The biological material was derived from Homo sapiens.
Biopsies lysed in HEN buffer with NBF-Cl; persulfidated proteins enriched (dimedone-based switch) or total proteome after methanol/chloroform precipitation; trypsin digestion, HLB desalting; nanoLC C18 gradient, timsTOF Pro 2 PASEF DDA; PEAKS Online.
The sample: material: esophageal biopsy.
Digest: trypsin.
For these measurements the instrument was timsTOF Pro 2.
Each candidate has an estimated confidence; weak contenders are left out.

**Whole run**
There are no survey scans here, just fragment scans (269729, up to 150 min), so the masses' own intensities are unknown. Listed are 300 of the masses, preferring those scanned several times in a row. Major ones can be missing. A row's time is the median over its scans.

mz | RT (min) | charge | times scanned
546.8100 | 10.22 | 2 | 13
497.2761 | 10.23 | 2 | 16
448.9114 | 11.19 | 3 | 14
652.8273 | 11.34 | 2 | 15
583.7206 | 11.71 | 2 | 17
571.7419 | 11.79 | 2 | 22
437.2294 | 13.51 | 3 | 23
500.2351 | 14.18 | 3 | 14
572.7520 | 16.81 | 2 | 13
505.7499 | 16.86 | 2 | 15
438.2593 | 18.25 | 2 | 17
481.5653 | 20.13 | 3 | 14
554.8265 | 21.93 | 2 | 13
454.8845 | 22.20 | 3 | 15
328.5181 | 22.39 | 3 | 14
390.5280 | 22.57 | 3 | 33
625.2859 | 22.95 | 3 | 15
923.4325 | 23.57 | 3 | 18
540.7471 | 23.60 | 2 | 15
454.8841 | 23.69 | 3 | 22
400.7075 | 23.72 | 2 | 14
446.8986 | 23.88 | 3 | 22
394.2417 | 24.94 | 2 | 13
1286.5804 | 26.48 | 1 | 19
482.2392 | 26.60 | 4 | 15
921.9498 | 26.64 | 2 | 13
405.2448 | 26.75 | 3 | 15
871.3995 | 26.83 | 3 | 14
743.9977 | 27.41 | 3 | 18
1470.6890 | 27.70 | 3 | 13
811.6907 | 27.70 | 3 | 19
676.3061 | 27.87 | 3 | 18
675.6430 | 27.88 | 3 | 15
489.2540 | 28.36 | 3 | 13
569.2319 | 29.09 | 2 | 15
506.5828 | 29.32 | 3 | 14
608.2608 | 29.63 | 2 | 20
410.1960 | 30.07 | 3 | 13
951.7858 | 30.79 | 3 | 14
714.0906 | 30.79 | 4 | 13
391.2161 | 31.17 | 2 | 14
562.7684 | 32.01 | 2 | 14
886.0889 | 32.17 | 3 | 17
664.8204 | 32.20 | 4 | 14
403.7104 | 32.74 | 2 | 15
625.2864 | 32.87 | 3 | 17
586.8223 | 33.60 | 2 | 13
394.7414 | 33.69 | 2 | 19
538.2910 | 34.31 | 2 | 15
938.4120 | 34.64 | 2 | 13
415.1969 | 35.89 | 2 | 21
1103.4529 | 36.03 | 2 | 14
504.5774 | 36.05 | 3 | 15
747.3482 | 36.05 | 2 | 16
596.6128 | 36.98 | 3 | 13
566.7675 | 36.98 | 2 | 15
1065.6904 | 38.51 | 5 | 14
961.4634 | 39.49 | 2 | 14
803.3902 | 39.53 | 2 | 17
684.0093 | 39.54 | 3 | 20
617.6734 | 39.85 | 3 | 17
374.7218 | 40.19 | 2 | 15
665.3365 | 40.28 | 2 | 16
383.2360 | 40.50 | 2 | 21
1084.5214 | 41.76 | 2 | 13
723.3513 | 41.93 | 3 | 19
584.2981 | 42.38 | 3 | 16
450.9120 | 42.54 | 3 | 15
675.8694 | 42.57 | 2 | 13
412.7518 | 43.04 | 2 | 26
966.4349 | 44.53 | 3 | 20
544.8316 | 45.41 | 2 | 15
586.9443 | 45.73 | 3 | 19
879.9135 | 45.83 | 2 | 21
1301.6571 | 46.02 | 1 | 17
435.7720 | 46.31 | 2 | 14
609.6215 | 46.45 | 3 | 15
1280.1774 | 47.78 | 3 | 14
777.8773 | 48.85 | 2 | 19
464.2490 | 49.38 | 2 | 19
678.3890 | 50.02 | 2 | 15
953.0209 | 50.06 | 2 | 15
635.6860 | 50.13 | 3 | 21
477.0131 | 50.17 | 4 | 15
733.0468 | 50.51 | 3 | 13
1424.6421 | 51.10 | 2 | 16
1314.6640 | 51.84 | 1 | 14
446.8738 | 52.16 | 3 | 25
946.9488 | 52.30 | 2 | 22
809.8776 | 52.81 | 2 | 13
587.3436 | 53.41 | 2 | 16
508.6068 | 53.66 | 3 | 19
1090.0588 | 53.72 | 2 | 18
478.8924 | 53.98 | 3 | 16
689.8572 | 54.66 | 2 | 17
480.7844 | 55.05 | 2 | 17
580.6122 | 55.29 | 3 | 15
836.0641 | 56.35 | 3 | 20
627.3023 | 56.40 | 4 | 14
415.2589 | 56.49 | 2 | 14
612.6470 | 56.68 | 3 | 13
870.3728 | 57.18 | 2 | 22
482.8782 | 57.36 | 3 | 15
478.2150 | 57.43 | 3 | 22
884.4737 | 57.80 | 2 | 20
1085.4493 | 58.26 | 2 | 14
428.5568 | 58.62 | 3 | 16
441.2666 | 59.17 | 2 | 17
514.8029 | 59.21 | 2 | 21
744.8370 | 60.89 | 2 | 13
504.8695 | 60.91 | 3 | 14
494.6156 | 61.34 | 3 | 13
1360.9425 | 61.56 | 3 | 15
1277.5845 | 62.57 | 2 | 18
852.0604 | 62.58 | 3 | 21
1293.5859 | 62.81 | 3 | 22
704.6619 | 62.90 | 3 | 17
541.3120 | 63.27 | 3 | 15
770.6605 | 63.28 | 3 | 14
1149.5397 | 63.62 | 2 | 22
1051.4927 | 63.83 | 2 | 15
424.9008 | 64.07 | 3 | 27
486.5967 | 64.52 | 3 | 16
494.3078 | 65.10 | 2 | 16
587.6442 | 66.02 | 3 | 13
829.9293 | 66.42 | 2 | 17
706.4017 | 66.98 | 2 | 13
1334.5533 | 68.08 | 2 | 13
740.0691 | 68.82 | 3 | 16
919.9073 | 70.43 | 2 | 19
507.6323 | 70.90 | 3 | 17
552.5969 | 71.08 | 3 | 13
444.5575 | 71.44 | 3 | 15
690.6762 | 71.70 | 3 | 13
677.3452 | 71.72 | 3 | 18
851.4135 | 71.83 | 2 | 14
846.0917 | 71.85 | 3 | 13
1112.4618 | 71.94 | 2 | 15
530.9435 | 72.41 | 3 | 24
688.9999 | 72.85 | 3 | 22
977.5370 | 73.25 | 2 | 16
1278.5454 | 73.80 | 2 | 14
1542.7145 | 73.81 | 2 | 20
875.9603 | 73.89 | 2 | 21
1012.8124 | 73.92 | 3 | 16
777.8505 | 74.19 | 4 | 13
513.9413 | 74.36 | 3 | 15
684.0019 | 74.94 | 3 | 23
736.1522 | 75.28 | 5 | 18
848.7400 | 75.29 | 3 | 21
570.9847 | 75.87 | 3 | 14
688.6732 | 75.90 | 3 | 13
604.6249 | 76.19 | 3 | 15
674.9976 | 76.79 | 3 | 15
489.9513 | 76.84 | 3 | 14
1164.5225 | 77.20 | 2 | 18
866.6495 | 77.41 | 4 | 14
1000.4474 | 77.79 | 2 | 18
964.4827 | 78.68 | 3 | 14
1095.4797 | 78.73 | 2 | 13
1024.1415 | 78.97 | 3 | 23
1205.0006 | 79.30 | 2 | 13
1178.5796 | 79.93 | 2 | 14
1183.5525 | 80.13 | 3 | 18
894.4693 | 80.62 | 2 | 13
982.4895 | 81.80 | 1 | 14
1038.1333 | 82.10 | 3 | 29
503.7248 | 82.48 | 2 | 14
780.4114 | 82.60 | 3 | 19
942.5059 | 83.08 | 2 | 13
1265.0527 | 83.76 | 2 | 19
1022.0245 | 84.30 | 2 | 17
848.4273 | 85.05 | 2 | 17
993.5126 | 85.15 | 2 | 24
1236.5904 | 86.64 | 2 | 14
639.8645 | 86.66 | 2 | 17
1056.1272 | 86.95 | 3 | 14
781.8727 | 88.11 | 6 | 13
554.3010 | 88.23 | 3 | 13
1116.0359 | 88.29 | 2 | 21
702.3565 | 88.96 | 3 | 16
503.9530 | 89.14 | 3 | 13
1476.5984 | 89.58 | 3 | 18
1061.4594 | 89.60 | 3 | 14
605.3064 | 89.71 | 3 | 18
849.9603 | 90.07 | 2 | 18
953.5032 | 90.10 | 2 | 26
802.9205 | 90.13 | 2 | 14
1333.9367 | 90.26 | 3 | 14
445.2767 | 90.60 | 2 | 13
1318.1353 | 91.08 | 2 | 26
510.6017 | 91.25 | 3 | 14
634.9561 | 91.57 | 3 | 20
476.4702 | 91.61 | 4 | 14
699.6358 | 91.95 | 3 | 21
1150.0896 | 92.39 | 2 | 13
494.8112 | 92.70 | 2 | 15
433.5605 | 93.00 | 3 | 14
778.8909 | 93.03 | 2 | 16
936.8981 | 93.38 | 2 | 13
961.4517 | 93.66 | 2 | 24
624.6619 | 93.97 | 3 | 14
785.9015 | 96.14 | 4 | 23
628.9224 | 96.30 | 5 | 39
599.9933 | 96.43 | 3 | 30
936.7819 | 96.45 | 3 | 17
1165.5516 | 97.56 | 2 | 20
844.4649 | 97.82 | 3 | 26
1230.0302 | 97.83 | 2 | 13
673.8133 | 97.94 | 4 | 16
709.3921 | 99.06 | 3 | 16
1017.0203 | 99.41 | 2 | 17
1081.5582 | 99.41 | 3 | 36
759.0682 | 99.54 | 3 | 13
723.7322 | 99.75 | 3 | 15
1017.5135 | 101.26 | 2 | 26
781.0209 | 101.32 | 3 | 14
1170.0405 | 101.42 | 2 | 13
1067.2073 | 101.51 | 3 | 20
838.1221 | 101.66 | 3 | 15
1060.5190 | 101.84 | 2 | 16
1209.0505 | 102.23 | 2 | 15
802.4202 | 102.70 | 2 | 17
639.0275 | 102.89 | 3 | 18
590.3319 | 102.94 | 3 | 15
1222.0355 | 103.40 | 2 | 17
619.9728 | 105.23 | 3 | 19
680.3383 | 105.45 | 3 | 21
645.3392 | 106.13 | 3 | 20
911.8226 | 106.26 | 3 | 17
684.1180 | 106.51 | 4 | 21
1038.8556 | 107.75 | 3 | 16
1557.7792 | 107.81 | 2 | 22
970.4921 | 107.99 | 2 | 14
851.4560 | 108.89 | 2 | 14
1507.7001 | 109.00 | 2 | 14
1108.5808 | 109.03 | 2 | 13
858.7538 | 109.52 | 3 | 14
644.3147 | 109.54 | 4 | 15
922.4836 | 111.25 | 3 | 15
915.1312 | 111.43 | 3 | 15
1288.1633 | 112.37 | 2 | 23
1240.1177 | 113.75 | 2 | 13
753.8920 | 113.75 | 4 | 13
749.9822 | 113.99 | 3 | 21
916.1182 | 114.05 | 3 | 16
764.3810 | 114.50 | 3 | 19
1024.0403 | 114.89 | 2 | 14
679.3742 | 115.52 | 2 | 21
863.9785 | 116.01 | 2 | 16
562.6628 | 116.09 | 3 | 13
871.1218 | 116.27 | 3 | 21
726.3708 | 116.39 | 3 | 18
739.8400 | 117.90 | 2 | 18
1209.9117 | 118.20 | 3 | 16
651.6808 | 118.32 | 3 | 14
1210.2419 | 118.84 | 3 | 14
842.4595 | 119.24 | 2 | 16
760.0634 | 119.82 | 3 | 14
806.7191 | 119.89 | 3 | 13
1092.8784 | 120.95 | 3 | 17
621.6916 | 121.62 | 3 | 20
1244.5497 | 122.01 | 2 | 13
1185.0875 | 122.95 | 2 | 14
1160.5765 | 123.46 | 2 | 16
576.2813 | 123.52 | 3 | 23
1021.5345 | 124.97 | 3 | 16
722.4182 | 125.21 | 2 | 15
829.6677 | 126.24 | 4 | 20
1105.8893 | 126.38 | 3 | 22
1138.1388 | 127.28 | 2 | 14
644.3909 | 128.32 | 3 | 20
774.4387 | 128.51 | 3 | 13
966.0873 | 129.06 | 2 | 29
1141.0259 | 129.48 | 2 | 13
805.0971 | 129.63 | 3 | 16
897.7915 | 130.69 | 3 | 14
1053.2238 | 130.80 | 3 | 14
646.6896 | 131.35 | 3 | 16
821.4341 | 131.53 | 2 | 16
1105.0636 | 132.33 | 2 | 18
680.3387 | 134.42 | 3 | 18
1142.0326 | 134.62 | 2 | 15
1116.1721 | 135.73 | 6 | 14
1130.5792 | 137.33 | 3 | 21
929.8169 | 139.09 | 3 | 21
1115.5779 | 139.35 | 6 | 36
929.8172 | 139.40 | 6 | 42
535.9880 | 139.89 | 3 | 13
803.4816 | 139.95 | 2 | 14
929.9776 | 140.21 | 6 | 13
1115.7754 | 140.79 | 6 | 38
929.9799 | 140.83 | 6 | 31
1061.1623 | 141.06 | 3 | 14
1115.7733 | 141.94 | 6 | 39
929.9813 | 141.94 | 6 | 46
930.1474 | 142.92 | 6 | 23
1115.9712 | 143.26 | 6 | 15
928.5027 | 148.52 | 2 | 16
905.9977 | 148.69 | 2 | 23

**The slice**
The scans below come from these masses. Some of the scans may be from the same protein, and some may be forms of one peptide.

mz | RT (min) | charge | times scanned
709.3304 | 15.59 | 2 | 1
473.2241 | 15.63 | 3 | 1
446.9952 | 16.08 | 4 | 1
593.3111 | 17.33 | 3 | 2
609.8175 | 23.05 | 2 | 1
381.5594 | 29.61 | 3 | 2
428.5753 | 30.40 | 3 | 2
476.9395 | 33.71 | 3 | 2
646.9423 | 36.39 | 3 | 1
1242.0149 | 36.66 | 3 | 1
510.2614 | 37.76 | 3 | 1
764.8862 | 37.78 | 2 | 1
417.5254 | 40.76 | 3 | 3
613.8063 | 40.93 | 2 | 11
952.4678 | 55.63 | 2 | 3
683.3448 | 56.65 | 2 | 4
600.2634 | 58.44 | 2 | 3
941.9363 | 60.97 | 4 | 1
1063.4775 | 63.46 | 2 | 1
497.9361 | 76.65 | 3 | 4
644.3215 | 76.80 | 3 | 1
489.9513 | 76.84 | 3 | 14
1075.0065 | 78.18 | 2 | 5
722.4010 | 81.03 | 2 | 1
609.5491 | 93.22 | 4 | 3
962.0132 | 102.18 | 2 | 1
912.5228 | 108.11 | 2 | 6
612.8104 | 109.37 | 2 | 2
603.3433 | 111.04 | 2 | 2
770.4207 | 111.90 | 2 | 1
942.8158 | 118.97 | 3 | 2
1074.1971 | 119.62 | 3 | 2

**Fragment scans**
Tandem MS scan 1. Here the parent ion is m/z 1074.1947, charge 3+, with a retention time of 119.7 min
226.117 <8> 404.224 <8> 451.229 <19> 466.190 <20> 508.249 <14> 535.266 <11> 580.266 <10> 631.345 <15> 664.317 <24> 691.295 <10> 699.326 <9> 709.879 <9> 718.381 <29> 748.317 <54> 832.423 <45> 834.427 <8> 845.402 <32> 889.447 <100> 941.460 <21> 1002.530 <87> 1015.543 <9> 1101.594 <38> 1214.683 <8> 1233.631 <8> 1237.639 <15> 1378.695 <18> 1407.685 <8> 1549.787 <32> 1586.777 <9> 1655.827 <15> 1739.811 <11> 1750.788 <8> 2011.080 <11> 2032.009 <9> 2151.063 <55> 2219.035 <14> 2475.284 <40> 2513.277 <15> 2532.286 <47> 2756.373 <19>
Fragment ions:
- y_4, 404.224
- y_7 +GGL, 631.345
- y_8 +S, 718.381
- y_10 +GG, 832.423
- y_11 +G, 889.447
- y_12 +I, 1002.530
- y_13 +V, 1101.594
- y_14 +L, 1214.683
- y_17 +YDY, 1655.827
- y_28, 2513.277
- b_5, 580.266
- b_22, 2219.035
- b_4-17, 466.190
- b_6-17, 691.295
- b_7-17, 748.317
- b_15-18, 1407.685
- internal PQ, 226.117
- internal PQPQ, 451.229
- internal PQPQG, 508.249
Candidate: QEPQPQGPPPAAGAVAS[-18.0106]YDYLVIGGGSGGLASAR
Conf.: very low, 30%
Protein: Glutathione reductase, mitochondrial (GSR, P00390), if the peptide is right

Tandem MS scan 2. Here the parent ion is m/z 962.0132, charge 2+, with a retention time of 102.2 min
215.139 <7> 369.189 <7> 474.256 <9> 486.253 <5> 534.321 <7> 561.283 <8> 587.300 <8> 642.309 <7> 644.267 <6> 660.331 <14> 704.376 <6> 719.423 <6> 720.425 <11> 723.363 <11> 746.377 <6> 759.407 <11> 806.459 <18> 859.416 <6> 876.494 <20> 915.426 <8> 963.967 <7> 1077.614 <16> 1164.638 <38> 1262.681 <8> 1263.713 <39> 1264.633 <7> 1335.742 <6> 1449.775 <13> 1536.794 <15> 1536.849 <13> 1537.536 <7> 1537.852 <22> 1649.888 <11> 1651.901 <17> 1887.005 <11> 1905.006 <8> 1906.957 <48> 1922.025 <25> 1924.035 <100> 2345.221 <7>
Fragment ions:
- y_7, 719.423
- y_8 +S, 806.459
- y_11 +SLA, 1077.614
- y_12 +S, 1164.638
- y_13 +V, 1263.713
- y_15 +N[+0.9840]A, 1449.775
- y_16 +S, 1536.794
- y_17 +L, 1649.888
- b_5, 474.256
- b_7 +N[+0.9840]A, 660.331
- b_7-18, 642.309
- b_10-18, 915.426
Candidate: ATTLSN[+0.9840]AVSSLASTGLSLTK
Conf.: moderate, 80%
Protein: Phosphatidylinositol-binding clathrin assembly protein (PICALM, Q13492), if the peptide is right

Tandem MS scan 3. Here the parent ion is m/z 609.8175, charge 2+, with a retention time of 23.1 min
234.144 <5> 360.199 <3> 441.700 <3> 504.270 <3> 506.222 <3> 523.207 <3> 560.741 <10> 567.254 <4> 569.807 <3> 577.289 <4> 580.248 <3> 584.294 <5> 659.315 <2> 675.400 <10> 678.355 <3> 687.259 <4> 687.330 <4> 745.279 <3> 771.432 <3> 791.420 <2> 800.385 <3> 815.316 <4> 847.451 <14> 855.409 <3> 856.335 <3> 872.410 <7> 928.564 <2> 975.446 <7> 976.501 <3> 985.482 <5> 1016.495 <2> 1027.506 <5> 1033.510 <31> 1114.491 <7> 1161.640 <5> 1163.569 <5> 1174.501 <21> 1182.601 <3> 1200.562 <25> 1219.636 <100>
Fragment ions:
- y_2 +SK, 234.144
- y_6, 675.400
- y_8 +GD, 847.451
- y_9 +E, 976.501
- y_10 +G, 1033.510
- b_9, 872.410
- b_10 +L, 985.482
- y_10-17, 1016.495
Candidate: GKGEGDLSQLSK
Conf.: very high, 99%
Protein: Spliceosome-associated protein CWC15 homolog (CWC15, Q9P013)

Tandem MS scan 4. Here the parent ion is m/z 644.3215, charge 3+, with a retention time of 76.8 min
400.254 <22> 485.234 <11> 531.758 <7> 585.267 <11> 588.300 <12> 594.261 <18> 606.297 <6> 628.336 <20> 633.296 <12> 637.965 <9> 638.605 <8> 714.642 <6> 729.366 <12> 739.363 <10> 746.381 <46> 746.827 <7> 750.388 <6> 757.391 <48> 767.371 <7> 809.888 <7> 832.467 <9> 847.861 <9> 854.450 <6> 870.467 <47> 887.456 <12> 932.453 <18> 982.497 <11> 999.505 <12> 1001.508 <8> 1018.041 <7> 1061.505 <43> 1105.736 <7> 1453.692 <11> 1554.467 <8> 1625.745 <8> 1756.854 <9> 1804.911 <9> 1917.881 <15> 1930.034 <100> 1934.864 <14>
Fragment ions:
- y_4, 400.254
- y_6 +NN, 628.336
- y_7 +E, 757.391
- y_8 +I, 870.467
- y_9 +E, 999.505
- b_6, 633.296
- b_7 +L, 746.381
- b_8 +W, 932.453
- b_9 +E, 1061.505
- y_7-18, 739.363
- b_7-17, 729.366
Candidate: KGFNEGLWEIENNPGVK
Conf.: high, 90%
Protein: Hepatoma-derived growth factor-related protein 3 (HDGFL3, Q9Y3E1)

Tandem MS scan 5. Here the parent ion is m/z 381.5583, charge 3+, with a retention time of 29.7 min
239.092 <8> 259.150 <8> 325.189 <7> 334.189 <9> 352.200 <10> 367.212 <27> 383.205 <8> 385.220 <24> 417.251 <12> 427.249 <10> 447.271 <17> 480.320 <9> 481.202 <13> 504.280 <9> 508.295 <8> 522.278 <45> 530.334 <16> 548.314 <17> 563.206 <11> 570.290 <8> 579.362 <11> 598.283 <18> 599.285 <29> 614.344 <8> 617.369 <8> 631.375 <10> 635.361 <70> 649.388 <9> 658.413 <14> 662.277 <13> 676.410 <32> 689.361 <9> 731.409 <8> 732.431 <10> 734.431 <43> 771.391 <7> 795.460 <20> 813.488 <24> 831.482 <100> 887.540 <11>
Fragment ions:
- y_3 +TKH, 385.220
- y_4 +H, 522.278
- y_5 +I, 635.361
- y_6 +V, 734.431
- y_7 +P, 831.482
- y_3-18, 367.212
- internal IHT-18, 334.189
- internal IHT, 352.200
- internal PVIH, 447.271
- internal PVIHTK, 676.410
Candidate: IPTPVIHTKH
Conf.: very high, 99%
Protein: Creatine kinase U-type, mitochondrial (CKMT1A, P12532)

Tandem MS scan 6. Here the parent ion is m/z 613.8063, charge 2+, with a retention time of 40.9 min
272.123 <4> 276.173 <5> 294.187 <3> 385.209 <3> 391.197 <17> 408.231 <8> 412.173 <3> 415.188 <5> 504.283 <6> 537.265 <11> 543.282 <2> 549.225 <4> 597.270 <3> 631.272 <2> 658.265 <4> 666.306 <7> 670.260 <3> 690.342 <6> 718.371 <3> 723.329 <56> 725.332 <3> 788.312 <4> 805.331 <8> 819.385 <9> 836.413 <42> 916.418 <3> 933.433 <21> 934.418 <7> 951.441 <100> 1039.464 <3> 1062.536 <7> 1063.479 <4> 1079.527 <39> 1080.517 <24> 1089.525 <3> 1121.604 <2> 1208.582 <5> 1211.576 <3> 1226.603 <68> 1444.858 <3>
Fragment ions:
- y_2 +FK, 294.187
- y_3 +N, 408.231
- y_4 +E, 537.265
- y_5 +E, 666.306
- y_6 +G, 723.329
- y_7 +L, 836.413
- y_8 +D, 951.441
- y_9 +K, 1079.527
- b_2 +FK, 276.173
- b_3 +D, 391.197
- b_4 +L, 504.283
- b_6 +GE, 690.342
- b_7 +E, 819.385
- b_8 +N, 933.433
- b_9 +F, 1080.517
- y_8-17, 934.418
- b_5-18, 543.282
- b_8-17, 916.418
- b_9-17, 1063.479
- precursor, 1226.603
Candidate: FKDLGEENFK
Conf.: very high, 99%
Protein: Albumin (ALB, P02768)

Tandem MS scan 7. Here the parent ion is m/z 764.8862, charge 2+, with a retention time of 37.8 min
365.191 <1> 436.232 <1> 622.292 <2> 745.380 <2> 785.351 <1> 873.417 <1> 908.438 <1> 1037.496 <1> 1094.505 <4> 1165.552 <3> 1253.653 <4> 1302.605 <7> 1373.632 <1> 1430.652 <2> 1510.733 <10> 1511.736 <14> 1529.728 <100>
Fragment ions:
- y_11, 1253.653
- b_8-17, 873.417
Candidate: QFSANDKVYTVEK
Conf.: low, 60%
Protein: Phosphoglucomutase-1 (PGM1, P36871), if the peptide is right

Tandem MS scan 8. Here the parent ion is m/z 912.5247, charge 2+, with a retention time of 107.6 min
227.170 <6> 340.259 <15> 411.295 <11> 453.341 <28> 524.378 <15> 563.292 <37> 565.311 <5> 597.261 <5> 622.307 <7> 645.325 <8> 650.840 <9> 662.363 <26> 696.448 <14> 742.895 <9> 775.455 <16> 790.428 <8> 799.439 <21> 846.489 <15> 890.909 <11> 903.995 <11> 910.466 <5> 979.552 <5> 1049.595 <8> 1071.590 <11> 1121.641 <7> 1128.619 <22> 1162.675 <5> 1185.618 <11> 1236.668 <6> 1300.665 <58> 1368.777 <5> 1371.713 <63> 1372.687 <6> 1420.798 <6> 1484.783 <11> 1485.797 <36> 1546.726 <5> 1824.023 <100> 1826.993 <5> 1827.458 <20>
Fragment ions:
- y_4, 563.292
- y_5 +V, 662.363
- y_6 +L, 775.455
- y_7 +A, 846.489
- y_9 +PQ, 1071.590
- y_10 +G, 1128.619
- y_11 +G, 1185.618
- y_12 +N[+0.9840], 1300.665
- y_12^2+, 650.840
- y_13 +A, 1371.713
- y_14 +L, 1484.783
- y_14^2+, 742.895
- y_15^2+ +I, 799.439
- b_3 +LII, 340.259
- b_4 +L, 453.341
- b_5 +A, 524.378
- b_11, 1049.595
- b_12 +L, 1162.675
- y_11-64, 1121.641
- y_12-64, 1236.668
- precursor-17^2+, 903.995
- precursor, 1824.023
- internal IILA, 411.295
Candidate: LIILAN[+0.9840]GGPQALVQIM[+15.9949]R
Conf.: very high, 98%
Protein: Junction plakoglobin (JUP, P14923)

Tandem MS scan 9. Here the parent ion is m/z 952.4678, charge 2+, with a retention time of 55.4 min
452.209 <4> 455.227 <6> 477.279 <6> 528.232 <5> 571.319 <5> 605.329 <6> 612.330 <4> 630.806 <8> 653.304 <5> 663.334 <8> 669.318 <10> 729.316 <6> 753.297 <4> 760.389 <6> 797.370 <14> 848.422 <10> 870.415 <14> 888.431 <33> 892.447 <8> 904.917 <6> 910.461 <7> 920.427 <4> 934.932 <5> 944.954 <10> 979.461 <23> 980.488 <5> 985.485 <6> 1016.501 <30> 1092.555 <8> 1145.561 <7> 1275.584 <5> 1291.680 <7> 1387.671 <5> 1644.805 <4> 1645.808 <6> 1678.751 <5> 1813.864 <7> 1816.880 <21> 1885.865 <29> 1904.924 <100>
Fragment ions:
- y_7, 663.334
- y_10 +GGA, 848.422
- y_12 +PA, 1016.501
- y_13 +E, 1145.561
- y_15 +LE, 1387.671
- y_18 +LGS, 1644.805
- b_9, 888.431
- b_10 +P, 985.485
- b_7-18, 612.330
- b_9-18, 870.415
- y_18 iso1, 1645.808
Candidate: TGTLGSLEEPAGGASVSAGSR
Conf.: high, 90%
Protein: DENN domain-containing protein 2B (DENND2B, P78524)

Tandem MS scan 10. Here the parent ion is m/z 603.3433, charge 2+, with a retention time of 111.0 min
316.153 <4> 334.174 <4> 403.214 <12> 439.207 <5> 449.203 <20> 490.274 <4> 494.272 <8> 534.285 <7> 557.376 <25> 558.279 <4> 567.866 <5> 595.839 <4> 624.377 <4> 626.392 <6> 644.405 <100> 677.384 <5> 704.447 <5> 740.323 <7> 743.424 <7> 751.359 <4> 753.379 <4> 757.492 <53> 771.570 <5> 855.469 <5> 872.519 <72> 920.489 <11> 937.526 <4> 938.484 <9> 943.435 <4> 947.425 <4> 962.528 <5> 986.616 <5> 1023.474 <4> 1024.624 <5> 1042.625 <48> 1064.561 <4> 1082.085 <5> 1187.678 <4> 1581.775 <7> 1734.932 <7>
Fragment ions:
- y_5, 557.376
- y_6 +S, 644.405
- y_7 +L, 757.492
- y_8 +D, 872.519
- y_10 +GL, 1042.625
- b_3 +YGL, 334.174
- b_4 +D, 449.203
- y_6-18, 626.392
Candidate: YGLDLSGLLVR
Conf.: very high, 99%
Protein: Regulator of G-protein signaling 12 (RGS12, O14924)

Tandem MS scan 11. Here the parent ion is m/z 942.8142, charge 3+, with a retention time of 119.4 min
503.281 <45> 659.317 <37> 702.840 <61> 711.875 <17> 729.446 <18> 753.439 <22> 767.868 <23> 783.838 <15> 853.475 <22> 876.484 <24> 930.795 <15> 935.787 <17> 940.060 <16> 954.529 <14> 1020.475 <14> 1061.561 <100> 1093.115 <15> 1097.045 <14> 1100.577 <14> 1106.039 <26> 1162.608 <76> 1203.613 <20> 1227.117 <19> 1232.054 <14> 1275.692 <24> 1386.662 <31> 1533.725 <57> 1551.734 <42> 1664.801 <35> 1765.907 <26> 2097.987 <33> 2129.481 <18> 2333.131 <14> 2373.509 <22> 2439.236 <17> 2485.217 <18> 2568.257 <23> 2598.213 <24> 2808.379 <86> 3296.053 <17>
Fragment ions:
- y_4, 503.281
- y_6 +LL, 729.446
- y_7 +M[+15.9949], 876.484
- y_9 +GQ, 1061.561
- y_10 +T, 1162.608
- y_11 +L, 1275.692
- y_12^2+ +F, 711.875
- b_9, 853.475
- b_10 +T, 954.529
- b_13^2+ +M[+15.9949]TD, 659.317
- b_14^2+ +S, 702.840
- b_15 +F, 1551.734
- b_16 +L, 1664.801
- b_20, 2097.987
- b_21^2+ +L, 1106.039
- b_14-18, 1386.662
- b_15-18, 1533.725
- b_15-17^2+, 767.868
- b_21-18^2+, 1097.045
Candidate: RGPTGVIATTM[+15.9949]TDSFLTGQM[+15.9949]LLQDLK
Conf.: high, 90%
Protein: NADPH:adrenodoxin oxidoreductase, mitochondrial (FDXR, P22570)

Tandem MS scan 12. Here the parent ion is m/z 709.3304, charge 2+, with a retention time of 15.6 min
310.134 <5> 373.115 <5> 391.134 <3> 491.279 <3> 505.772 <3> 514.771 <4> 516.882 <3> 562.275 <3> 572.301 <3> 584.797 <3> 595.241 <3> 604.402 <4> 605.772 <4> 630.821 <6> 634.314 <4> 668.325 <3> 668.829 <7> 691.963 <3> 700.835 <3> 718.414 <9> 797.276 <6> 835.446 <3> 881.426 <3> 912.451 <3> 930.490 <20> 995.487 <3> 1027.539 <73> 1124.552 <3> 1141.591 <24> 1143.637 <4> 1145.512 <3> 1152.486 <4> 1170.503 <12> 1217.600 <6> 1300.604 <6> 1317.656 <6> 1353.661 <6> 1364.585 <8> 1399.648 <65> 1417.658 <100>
Fragment ions:
- y_4, 491.279
- y_6 +NI, 718.414
- y_8 +PD, 930.490
- y_9 +P, 1027.539
- y_10 +N, 1141.591
- b_3 +EM[+15.9949]N, 391.134
- b_10, 1170.503
- y_10-17, 1124.552
- b_3-18, 373.115
- b_7-17, 797.276
- b_10-18, 1152.486
- precursor-17^2+, 700.835
- precursor, 1417.658
Candidate: EM[+15.9949]NPPDNIKDTK
Conf.: very high, 99%
Protein: Interleukin-18 (IL18, Q14116)

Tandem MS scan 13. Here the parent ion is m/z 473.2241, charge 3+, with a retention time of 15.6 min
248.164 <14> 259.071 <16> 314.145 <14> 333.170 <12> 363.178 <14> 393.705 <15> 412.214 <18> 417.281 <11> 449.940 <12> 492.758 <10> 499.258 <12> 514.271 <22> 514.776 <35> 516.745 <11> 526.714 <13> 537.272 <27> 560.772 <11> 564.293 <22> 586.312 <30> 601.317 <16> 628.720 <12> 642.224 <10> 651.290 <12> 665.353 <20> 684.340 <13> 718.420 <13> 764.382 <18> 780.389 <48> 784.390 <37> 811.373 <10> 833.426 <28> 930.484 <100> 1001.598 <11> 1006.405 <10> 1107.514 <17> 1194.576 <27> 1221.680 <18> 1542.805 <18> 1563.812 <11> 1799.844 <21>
Fragment ions:
- y_2 +TK, 248.164
- y_6, 718.420
- y_7 +D, 833.426
- y_8 +P, 930.484
- y_9^2+ +P, 514.271
- b_2-18, 259.071
Candidate: EM[+15.9949]NPPDNIKDTK
Conf.: high, 90%
Protein: Interleukin-18 (IL18, Q14116)

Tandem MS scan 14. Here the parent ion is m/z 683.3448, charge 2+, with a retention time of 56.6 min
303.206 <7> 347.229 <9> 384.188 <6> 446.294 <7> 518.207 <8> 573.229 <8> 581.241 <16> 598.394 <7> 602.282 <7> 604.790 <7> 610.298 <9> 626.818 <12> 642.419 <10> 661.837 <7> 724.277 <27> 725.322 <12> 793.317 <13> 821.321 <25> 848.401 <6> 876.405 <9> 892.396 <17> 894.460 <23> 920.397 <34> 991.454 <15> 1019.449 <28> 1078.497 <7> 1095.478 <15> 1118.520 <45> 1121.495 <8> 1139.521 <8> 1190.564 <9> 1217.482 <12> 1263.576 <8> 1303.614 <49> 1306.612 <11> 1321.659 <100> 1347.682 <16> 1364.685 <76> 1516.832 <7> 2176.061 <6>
Fragment ions:
- y_3 +VTK, 347.229
- y_4 +V, 446.294
- y_6 +PV, 642.419
- y_10, 1139.521
- b_6, 724.277
- b_7 +P, 821.321
- b_8 +V, 920.397
- b_9 +V, 1019.449
- b_10 +V, 1118.520
- y_10-18, 1121.495
- a_8, 892.396
Candidate: LLNDEDPVVVTK + an aluminium ion in place of three protons (+23.958 Da) (site open)
Conf.: high, 90%
Protein: Junction plakoglobin (JUP, P14923)

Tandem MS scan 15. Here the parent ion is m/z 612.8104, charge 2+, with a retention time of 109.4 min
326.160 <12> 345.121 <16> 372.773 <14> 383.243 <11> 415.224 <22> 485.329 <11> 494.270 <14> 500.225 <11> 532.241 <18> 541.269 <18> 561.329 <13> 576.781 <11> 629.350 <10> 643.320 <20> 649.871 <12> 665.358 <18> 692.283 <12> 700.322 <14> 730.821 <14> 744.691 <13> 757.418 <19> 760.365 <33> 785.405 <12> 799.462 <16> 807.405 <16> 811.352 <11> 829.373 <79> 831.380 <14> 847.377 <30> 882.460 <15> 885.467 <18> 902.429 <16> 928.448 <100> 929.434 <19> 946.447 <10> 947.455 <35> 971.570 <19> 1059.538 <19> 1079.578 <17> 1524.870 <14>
Fragment ions:
- b_5, 532.241
- b_7 +VE, 760.365
- b_8 +S, 847.377
- b_9 +V, 946.447
- b_10 +L, 1059.538
- b_8-18, 829.373
- b_9-18, 928.448
Candidate: M[+15.9949]LSSPVESVLF
Conf.: high, 85%
Not ruled out: MLSSP[+15.9949]VESVLF, very low, 10%
Protein: Junction plakoglobin (JUP, P14923)

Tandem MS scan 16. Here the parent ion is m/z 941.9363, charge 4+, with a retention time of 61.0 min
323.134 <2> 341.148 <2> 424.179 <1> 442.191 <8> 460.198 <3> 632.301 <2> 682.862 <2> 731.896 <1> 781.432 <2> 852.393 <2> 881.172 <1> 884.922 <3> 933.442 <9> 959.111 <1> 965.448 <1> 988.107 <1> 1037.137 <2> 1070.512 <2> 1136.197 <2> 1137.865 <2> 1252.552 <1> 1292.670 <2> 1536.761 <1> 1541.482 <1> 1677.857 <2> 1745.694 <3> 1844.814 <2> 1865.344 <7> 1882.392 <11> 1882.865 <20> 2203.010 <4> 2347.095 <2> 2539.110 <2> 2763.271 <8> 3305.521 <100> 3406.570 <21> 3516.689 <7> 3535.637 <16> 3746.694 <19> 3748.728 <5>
Fragment ions:
- y_11, 1292.670
- y_13^2+ +VA, 731.896
- y_14^2+ +V, 781.432
- y_24, 2763.271
- y_27^3+ +M[+15.9949]AQ, 1037.137
- y_29 +PV, 3305.521
- y_30 +T, 3406.570
- y_30^3+, 1136.197
- y_30^4+, 852.393
- b_4, 460.198
- b_3-18, 341.148
- b_4-18, 442.191
- precursor^2+, 1882.865
Candidate: ETQTPVM[+15.9949]AQPKEDEEEDDDVVAPKPPIEPEEEK
Conf.: low, 60%
Protein: Cytoplasmic dynein 1 intermediate chain 2 (DYNC1I2, Q13409), if the peptide is right

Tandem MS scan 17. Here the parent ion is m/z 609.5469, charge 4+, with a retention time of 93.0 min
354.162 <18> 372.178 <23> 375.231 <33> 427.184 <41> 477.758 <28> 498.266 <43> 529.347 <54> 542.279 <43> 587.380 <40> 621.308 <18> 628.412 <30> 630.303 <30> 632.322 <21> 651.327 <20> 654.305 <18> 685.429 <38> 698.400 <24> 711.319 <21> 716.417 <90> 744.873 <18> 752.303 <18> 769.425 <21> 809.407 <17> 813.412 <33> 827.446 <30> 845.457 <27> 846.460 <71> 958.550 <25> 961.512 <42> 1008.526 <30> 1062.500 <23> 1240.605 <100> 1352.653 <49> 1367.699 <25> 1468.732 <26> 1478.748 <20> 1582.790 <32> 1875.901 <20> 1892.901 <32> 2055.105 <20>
Fragment ions: no assignments
Candidate: no reliable match

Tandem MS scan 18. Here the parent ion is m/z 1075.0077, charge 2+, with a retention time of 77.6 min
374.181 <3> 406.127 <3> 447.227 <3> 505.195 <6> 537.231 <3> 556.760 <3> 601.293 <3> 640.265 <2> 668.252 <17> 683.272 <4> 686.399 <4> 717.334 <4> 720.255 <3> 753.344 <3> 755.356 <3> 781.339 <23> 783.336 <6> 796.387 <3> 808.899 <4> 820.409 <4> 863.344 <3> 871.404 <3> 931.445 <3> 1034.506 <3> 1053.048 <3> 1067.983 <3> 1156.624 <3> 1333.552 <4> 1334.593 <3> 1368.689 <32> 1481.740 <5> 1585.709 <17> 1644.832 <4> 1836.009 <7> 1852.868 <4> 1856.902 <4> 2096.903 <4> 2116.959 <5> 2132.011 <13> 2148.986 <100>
Fragment ions:
- y_6, 686.399
- y_10, 1156.624
- y_12 +PD, 1368.689
- y_14 +YL, 1644.832
- b_3 +M[+15.9949]EE, 406.127
- b_4 +V, 505.195
- b_5 +Y, 668.252
- b_6 +L, 781.339
- b_11, 1334.593
- a_5, 640.265
- a_6, 753.344
Candidate: M[+15.9949]EEVYLPDNINEGQVQVR
Conf.: high, 90%
Protein: Prostaglandin reductase 2 (PTGR2, Q8N8N7)

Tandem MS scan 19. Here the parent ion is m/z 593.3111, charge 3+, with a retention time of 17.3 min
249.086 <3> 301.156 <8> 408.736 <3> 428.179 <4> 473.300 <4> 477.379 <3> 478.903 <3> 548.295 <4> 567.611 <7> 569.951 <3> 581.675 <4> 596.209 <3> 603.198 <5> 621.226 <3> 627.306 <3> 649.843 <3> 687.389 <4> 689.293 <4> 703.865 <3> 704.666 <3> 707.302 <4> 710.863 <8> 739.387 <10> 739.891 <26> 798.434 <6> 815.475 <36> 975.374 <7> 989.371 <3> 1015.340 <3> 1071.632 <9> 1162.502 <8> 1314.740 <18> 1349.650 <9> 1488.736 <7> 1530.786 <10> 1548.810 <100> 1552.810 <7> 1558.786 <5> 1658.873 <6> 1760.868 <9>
Fragment ions:
- y_8, 815.475
- y_10 +QK, 1071.632
- y_13^2+ +YQD, 739.387
- y_14 +A, 1548.810
- b_3 +TQA, 301.156
- b_6 +YQD, 707.302
- y_8-17, 798.434
- y_14-18, 1530.786
- y_15-18, 1658.873
- b_6-18, 689.293
Candidate: TQAYQDQKPGTSGLRK
Conf.: high, 90%
Protein: Phosphoglucomutase-1 (PGM1, P36871)

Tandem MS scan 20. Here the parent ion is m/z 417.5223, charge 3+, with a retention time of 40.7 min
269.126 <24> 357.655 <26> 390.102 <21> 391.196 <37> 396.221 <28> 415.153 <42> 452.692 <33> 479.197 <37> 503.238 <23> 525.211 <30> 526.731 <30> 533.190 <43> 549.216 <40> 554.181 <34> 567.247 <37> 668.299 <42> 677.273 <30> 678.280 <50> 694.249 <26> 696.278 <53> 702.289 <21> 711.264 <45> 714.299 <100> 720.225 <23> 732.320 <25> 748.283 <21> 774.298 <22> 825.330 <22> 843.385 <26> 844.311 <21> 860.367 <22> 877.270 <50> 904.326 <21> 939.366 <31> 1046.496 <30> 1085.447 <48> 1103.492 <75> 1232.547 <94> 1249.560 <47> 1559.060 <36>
Fragment ions: no assignments
Candidate: none found

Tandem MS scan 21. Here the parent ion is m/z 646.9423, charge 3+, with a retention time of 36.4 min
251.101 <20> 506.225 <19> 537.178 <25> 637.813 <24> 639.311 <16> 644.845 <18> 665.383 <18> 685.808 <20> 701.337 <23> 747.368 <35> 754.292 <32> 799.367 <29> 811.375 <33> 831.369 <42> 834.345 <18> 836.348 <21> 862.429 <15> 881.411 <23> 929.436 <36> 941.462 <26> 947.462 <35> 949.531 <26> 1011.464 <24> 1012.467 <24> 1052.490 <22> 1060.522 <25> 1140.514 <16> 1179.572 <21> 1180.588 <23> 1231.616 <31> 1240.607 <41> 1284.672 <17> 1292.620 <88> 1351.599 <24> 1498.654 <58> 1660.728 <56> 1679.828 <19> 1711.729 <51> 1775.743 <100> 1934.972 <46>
Fragment ions:
- y_7, 811.375
- y_9 +AE, 1011.464
- y_9^2+, 506.225
- y_10 +E, 1140.514
- y_14, 1660.728
- y_15 +D, 1775.743
- b_13, 1498.654
- y_9-64, 947.462
- y_12-17, 1351.599
- a_2, 251.101
- y_9 iso1, 1012.467
Candidate: YDYEEVEAEGANKM[+15.9949]M[+15.9949]K
Conf.: high, 90%
Protein: Phosphoglucomutase-1 (PGM1, P36871)

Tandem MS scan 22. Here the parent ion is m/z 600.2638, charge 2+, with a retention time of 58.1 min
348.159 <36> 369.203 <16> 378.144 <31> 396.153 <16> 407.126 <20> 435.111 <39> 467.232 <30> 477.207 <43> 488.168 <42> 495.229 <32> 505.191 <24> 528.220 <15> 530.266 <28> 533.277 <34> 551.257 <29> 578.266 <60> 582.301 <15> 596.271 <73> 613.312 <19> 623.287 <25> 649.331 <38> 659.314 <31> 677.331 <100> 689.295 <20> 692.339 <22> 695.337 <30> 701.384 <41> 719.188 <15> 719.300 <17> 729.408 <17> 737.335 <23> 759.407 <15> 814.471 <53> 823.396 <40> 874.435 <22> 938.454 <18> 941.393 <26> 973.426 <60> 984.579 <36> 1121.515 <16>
Fragment ions:
- y_4, 505.191
- b_3 +SIM[+15.9949], 348.159
- b_4 +F, 495.229
- b_5 +T, 596.271
- b_6 +V, 695.337
- b_7 +Q, 823.396
- y_4-17, 488.168
- b_5-18, 578.266
- b_6-18, 677.331
- a_4, 467.232
Candidate: SIM[+15.9949]FTVQNED
Conf.: very high, 99%
Protein: Interleukin-18 (IL18, Q14116)

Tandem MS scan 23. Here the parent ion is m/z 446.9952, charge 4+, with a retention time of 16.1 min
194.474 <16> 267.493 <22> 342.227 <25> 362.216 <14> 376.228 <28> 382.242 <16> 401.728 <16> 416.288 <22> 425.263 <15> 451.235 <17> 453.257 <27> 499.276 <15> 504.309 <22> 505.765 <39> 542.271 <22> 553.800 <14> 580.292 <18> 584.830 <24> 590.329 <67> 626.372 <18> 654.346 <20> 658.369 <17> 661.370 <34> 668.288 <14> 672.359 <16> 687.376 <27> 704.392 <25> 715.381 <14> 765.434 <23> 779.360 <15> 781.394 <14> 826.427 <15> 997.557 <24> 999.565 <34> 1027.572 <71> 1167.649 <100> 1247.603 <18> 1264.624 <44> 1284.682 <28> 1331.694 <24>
Fragment ions:
- y_5, 590.329
- y_6 +A, 661.370
- b_4, 453.257
- b_6 +PH, 687.376
- b_9 +RPS, 1027.572
- b_7-17, 826.427
- b_9-17^2+, 505.765
- b_10-18^2+, 553.800
- a_4, 425.263
- a_9, 999.565
Candidate: RPAQPHRPSPASSLQR
Conf.: high, 90%
Protein: SH3 and PX domain-containing protein 2A (SH3PXD2A, Q5TCZ1)

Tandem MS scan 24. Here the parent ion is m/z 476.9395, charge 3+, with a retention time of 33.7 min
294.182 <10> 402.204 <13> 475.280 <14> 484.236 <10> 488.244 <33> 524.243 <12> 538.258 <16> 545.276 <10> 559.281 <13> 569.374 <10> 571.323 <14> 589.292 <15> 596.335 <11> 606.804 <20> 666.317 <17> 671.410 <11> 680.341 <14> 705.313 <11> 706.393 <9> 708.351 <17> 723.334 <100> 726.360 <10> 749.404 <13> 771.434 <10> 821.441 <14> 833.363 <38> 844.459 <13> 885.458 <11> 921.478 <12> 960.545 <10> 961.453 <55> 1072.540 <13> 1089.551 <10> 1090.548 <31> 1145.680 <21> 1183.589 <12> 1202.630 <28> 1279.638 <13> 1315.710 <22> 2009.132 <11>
Fragment ions:
- y_5, 589.292
- y_7 +ED, 833.363
- y_8 +K, 961.453
- y_9 +K, 1089.551
- y_9^2+, 545.276
- y_10 +L, 1202.630
- y_11 +I, 1315.710
Candidate: LILKKEDELGDR
Conf.: very high, 99%
Protein: Interleukin-18 (IL18, Q14116)

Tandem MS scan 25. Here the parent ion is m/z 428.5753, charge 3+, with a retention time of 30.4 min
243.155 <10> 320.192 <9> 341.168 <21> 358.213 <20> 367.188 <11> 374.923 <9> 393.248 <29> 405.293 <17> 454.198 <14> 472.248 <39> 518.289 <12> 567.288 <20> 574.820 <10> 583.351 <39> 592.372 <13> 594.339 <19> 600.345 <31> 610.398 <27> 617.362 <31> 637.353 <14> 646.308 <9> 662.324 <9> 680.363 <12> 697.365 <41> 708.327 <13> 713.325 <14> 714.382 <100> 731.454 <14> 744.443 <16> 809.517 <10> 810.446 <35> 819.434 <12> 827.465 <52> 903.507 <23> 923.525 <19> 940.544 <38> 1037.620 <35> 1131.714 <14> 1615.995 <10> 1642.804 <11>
Fragment ions:
- y_3 +NPK, 358.213
- y_4 +N, 472.248
- y_5 +K, 600.345
- y_6 +N, 714.382
- y_7 +L, 827.465
- y_8 +L, 940.544
- y_9 +P, 1037.620
- y_6-17, 697.365
- y_7-17, 810.446
- y_8-17, 923.525
- b_4-64, 393.248
Candidate: M[+15.9949]VPLLNKNNPK
Conf.: very high, 99%
Protein: Junction plakoglobin (JUP, P14923)

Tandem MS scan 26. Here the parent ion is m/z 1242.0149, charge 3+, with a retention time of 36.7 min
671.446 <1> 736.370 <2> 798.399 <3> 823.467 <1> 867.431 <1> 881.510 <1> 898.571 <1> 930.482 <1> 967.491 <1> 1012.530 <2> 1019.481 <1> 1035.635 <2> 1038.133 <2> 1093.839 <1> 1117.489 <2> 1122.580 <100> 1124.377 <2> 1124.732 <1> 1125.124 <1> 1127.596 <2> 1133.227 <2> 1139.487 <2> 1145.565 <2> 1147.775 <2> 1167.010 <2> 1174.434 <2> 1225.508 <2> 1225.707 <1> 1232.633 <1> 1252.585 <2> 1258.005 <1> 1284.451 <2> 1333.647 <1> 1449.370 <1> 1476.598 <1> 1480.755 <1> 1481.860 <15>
Fragment ions: no assignments
Candidate: unassigned

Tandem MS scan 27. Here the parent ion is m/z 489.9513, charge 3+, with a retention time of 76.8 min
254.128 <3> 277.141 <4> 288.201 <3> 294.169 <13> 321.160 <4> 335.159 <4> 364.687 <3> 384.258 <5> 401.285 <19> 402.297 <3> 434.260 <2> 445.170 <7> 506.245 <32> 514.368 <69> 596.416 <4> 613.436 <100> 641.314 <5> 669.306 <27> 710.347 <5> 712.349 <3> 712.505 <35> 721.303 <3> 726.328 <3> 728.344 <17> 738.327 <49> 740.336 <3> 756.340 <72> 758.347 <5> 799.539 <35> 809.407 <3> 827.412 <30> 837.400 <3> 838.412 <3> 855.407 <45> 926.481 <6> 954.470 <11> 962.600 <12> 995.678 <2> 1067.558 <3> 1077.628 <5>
Fragment ions:
- y_2 +LR, 288.201
- y_3 +L, 401.285
- y_4 +L, 514.368
- y_5 +V, 613.436
- y_6 +V, 712.505
- y_7 +S, 799.539
- y_8 +Y, 962.600
- y_9 +D, 1077.628
- b_2 +RH, 294.169
- b_4 +PD, 506.245
- b_5 +Y, 669.306
- b_5^2+, 335.159
- b_6 +S, 756.340
- b_7 +V, 855.407
- b_8 +V, 954.470
- b_9 +L, 1067.558
- y_3-17, 384.258
- y_5-17, 596.416
- b_2-17, 277.141
- b_6-18, 738.327
- b_7-18, 837.400
- a_5, 641.314
- a_6, 728.344
- a_7, 827.412
- a_8, 926.481
Candidate: RHPDYSVVLLLR
Conf.: very high, 99%
Protein: Albumin (ALB, P02768)

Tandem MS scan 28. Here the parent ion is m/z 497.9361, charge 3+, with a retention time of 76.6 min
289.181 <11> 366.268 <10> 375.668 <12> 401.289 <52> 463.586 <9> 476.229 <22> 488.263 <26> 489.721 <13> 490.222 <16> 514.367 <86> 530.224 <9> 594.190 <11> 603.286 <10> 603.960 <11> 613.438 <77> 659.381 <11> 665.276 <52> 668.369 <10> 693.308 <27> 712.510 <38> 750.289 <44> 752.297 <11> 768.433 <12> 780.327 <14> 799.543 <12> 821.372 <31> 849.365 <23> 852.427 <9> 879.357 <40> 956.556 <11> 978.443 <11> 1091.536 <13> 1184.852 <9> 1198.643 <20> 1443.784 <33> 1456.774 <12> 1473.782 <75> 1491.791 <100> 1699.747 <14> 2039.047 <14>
Compared with scan 27, this peptide measures about 23.95 Da heavier. Shared peaks include scan 27's y_3, y_4, y_5, y_6 and y_7. Moved by the same mass: that scan's b_7 to 879.357, b_8 to 978.443, b_9 to 1091.536.
Fragment ions:
- y_3 +LLR, 401.289
- y_4 +L, 514.367
- y_5 +V, 613.438
- y_6 +V, 712.510
- y_7 +S, 799.543
- y_10 +PD[+23.9581]Y, 1198.643
- b_7, 879.357
- b_8 +V, 978.443
- b_8^2+, 489.721
- b_9 +L, 1091.536
- b_8^2+ iso1, 490.222
Candidate: RHPDYSVVLLLR + an aluminium ion in place of three protons (+23.958 Da) (site open)
Conf.: high, 90%
Protein: Albumin (ALB, P02768)

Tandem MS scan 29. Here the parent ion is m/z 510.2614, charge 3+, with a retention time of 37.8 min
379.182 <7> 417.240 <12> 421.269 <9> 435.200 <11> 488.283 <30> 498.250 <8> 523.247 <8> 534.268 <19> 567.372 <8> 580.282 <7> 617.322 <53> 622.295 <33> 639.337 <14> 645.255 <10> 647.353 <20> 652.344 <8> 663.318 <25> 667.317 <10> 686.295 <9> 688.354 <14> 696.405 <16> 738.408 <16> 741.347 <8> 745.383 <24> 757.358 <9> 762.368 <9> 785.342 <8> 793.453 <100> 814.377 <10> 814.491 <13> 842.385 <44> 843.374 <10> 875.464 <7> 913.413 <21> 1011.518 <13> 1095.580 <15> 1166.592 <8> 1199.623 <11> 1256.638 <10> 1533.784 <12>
Fragment ions:
- y_5, 639.337
- y_6 +V, 738.408
- y_9 +NDK, 1095.580
- y_10 +A, 1166.592
- b_6-18, 645.255
Candidate: QFSANDKVYTVEK
Conf.: high, 90%
Protein: Phosphoglucomutase-1 (PGM1, P36871)

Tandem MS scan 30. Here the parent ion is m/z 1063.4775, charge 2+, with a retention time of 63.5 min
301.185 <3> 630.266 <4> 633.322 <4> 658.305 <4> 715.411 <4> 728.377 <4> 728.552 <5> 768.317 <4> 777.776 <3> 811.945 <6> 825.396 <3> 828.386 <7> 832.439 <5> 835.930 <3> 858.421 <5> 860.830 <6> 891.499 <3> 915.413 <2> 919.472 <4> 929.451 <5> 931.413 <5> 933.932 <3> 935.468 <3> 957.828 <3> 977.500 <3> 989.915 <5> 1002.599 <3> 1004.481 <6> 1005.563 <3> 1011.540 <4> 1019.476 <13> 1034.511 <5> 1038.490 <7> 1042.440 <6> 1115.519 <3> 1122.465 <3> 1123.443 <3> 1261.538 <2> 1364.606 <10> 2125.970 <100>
Fragment ions:
- y_10, 1122.465
- y_12 +EL, 1364.606
- b_5, 633.322
- b_8 +EEL, 1004.481
- precursor, 2125.970
Candidate: VEQYLEELPDTEQSGM[+15.9949]NK
Conf.: low, 60%
Protein: DENN domain-containing protein 2B (DENND2B, P78524), if the peptide is right

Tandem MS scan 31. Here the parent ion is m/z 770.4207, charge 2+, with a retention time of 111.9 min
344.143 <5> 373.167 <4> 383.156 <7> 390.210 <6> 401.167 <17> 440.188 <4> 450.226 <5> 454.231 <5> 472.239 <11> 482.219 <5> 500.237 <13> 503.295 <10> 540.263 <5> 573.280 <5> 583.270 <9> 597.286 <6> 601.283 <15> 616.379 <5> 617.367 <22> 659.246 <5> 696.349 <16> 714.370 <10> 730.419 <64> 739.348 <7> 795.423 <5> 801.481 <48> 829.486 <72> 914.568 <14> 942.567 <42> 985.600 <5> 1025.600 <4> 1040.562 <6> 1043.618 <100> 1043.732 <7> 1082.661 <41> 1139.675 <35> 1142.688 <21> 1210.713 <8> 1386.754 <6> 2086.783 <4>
Fragment ions:
- y_5, 617.367
- y_7 +AL, 801.481
- y_8 +L, 914.568
- y_9 +A, 985.600
- y_10 +P, 1082.661
- y_11 +G, 1139.675
- y_12 +A, 1210.713
- b_4, 401.167
- b_8, 739.348
- b_4-18, 383.156
Candidate: EEAAGPALALSLIER
Conf.: very high, 99%
Protein: 1-phosphatidylinositol 4,5-bisphosphate phosphodiesterase delta-1 (PLCD1, P51178)

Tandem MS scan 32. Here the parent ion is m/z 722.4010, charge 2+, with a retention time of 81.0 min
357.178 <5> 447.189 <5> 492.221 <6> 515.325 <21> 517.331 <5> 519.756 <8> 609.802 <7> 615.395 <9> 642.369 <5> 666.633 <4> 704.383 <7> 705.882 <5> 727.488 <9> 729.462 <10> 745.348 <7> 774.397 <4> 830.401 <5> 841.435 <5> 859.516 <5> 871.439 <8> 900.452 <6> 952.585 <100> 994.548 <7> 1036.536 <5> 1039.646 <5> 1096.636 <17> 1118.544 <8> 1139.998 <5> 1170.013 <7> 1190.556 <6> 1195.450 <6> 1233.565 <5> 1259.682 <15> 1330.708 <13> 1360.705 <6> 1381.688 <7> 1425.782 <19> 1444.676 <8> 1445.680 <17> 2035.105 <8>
Fragment ions:
- y_5, 515.325
- y_7 +LV, 727.488
- y_9 +PQ, 952.585
- y_10 +S, 1039.646
- y_11 +G, 1096.636
- y_12 +M[+31.9898], 1259.682
- b_5, 492.221
- b_8 +PQL, 830.401
Candidate: ALM[+31.9898]GSPQLVAAVVR
Conf.: high, 90%
Protein: Junction plakoglobin (JUP, P14923)

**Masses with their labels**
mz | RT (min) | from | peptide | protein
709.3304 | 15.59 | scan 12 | EM[+15.9949]NPPDNIKDTK | IL18
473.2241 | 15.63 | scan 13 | EM[+15.9949]NPPDNIKDTK | IL18
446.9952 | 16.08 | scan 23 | RPAQPHRPSPASSLQR | SH3PXD2A
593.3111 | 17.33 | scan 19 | TQAYQDQKPGTSGLRK | PGM1
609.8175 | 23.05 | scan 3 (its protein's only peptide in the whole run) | GKGEGDLSQLSK | CWC15 (rests on one peptide)
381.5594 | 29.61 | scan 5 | IPTPVIHTKH | CKMT1A
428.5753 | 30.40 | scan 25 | M[+15.9949]VPLLNKNNPK | JUP
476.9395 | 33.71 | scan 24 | LILKKEDELGDR | IL18
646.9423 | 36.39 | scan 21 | YDYEEVEAEGANKM[+15.9949]M[+15.9949]K | PGM1
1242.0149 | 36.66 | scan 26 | unknown | -
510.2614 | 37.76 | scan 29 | QFSANDKVYTVEK | PGM1
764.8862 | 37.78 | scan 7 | QFSANDKVYTVEK (uncertain) | PGM1, if the peptide is right
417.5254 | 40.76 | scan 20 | unknown | -
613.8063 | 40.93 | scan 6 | FKDLGEENFK | ALB
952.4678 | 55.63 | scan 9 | TGTLGSLEEPAGGASVSAGSR | DENND2B
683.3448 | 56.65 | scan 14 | LLNDEDPVVVTK + an aluminium ion in place of three protons (+23.958 Da) (site open) | JUP
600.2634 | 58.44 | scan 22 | SIM[+15.9949]FTVQNED | IL18
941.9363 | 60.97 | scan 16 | ETQTPVM[+15.9949]AQPKEDEEEDDDVVAPKPPIEPEEEK (uncertain) | DYNC1I2, if the peptide is right
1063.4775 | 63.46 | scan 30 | VEQYLEELPDTEQSGM[+15.9949]NK (uncertain) | DENND2B, if the peptide is right
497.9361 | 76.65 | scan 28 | RHPDYSVVLLLR, carrying an aluminium ion in place of three protons (+23.958 Da) at an undetermined site | ALB
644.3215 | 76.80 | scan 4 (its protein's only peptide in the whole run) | KGFNEGLWEIENNPGVK | HDGFL3 (rests on one peptide)
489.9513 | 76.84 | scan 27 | RHPDYSVVLLLR | ALB
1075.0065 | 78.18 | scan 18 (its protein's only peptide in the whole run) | M[+15.9949]EEVYLPDNINEGQVQVR | PTGR2 (rests on one peptide)
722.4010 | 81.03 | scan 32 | ALM[+31.9898]GSPQLVAAVVR | JUP
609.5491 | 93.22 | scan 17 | unknown | -
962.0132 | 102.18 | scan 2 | ATTLSN[+0.9840]AVSSLASTGLSLTK (uncertain) | PICALM, if the peptide is right
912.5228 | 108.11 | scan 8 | LIILAN[+0.9840]GGPQALVQIM[+15.9949]R | JUP
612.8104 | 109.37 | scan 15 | M[+15.9949]LSSPVESVLF (site uncertain) | JUP
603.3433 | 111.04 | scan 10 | YGLDLSGLLVR | RGS12
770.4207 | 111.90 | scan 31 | EEAAGPALALSLIER | PLCD1
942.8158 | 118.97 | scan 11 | RGPTGVIATTM[+15.9949]TDSFLTGQM[+15.9949]LLQDLK | FDXR
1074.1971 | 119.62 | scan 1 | QEPQPQGPPPAAGAVAS[-18.0106]YDYLVIGGGSGGLASAR (only a guess) | GSR, if the peptide is right

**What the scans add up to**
- Scans 6, 27 and 28: 2 peptides of Albumin (ALB, P02768). These scans cover residues 35-44 and 361-372 of its 609 residues.
- Scans 8, 14, 15, 25 and 32: 5 peptides of Junction plakoglobin (JUP, P14923). These scans cover residues 150-161, 178-191, 234-244, 273-283 and 304-320 of its 745 residues.
- Scans 12, 13, 22 and 24: 3 peptides of Interleukin-18 (IL18, Q14116). These scans cover residues 121-132 and 172-193 of its 193 residues.
- Scans 19, 21 and 29: 3 peptides of Phosphoglucomutase-1 (PGM1, P36871). These scans cover residues 9-24, 428-443 and 458-470 of its 562 residues. Scan 7 may belong here too.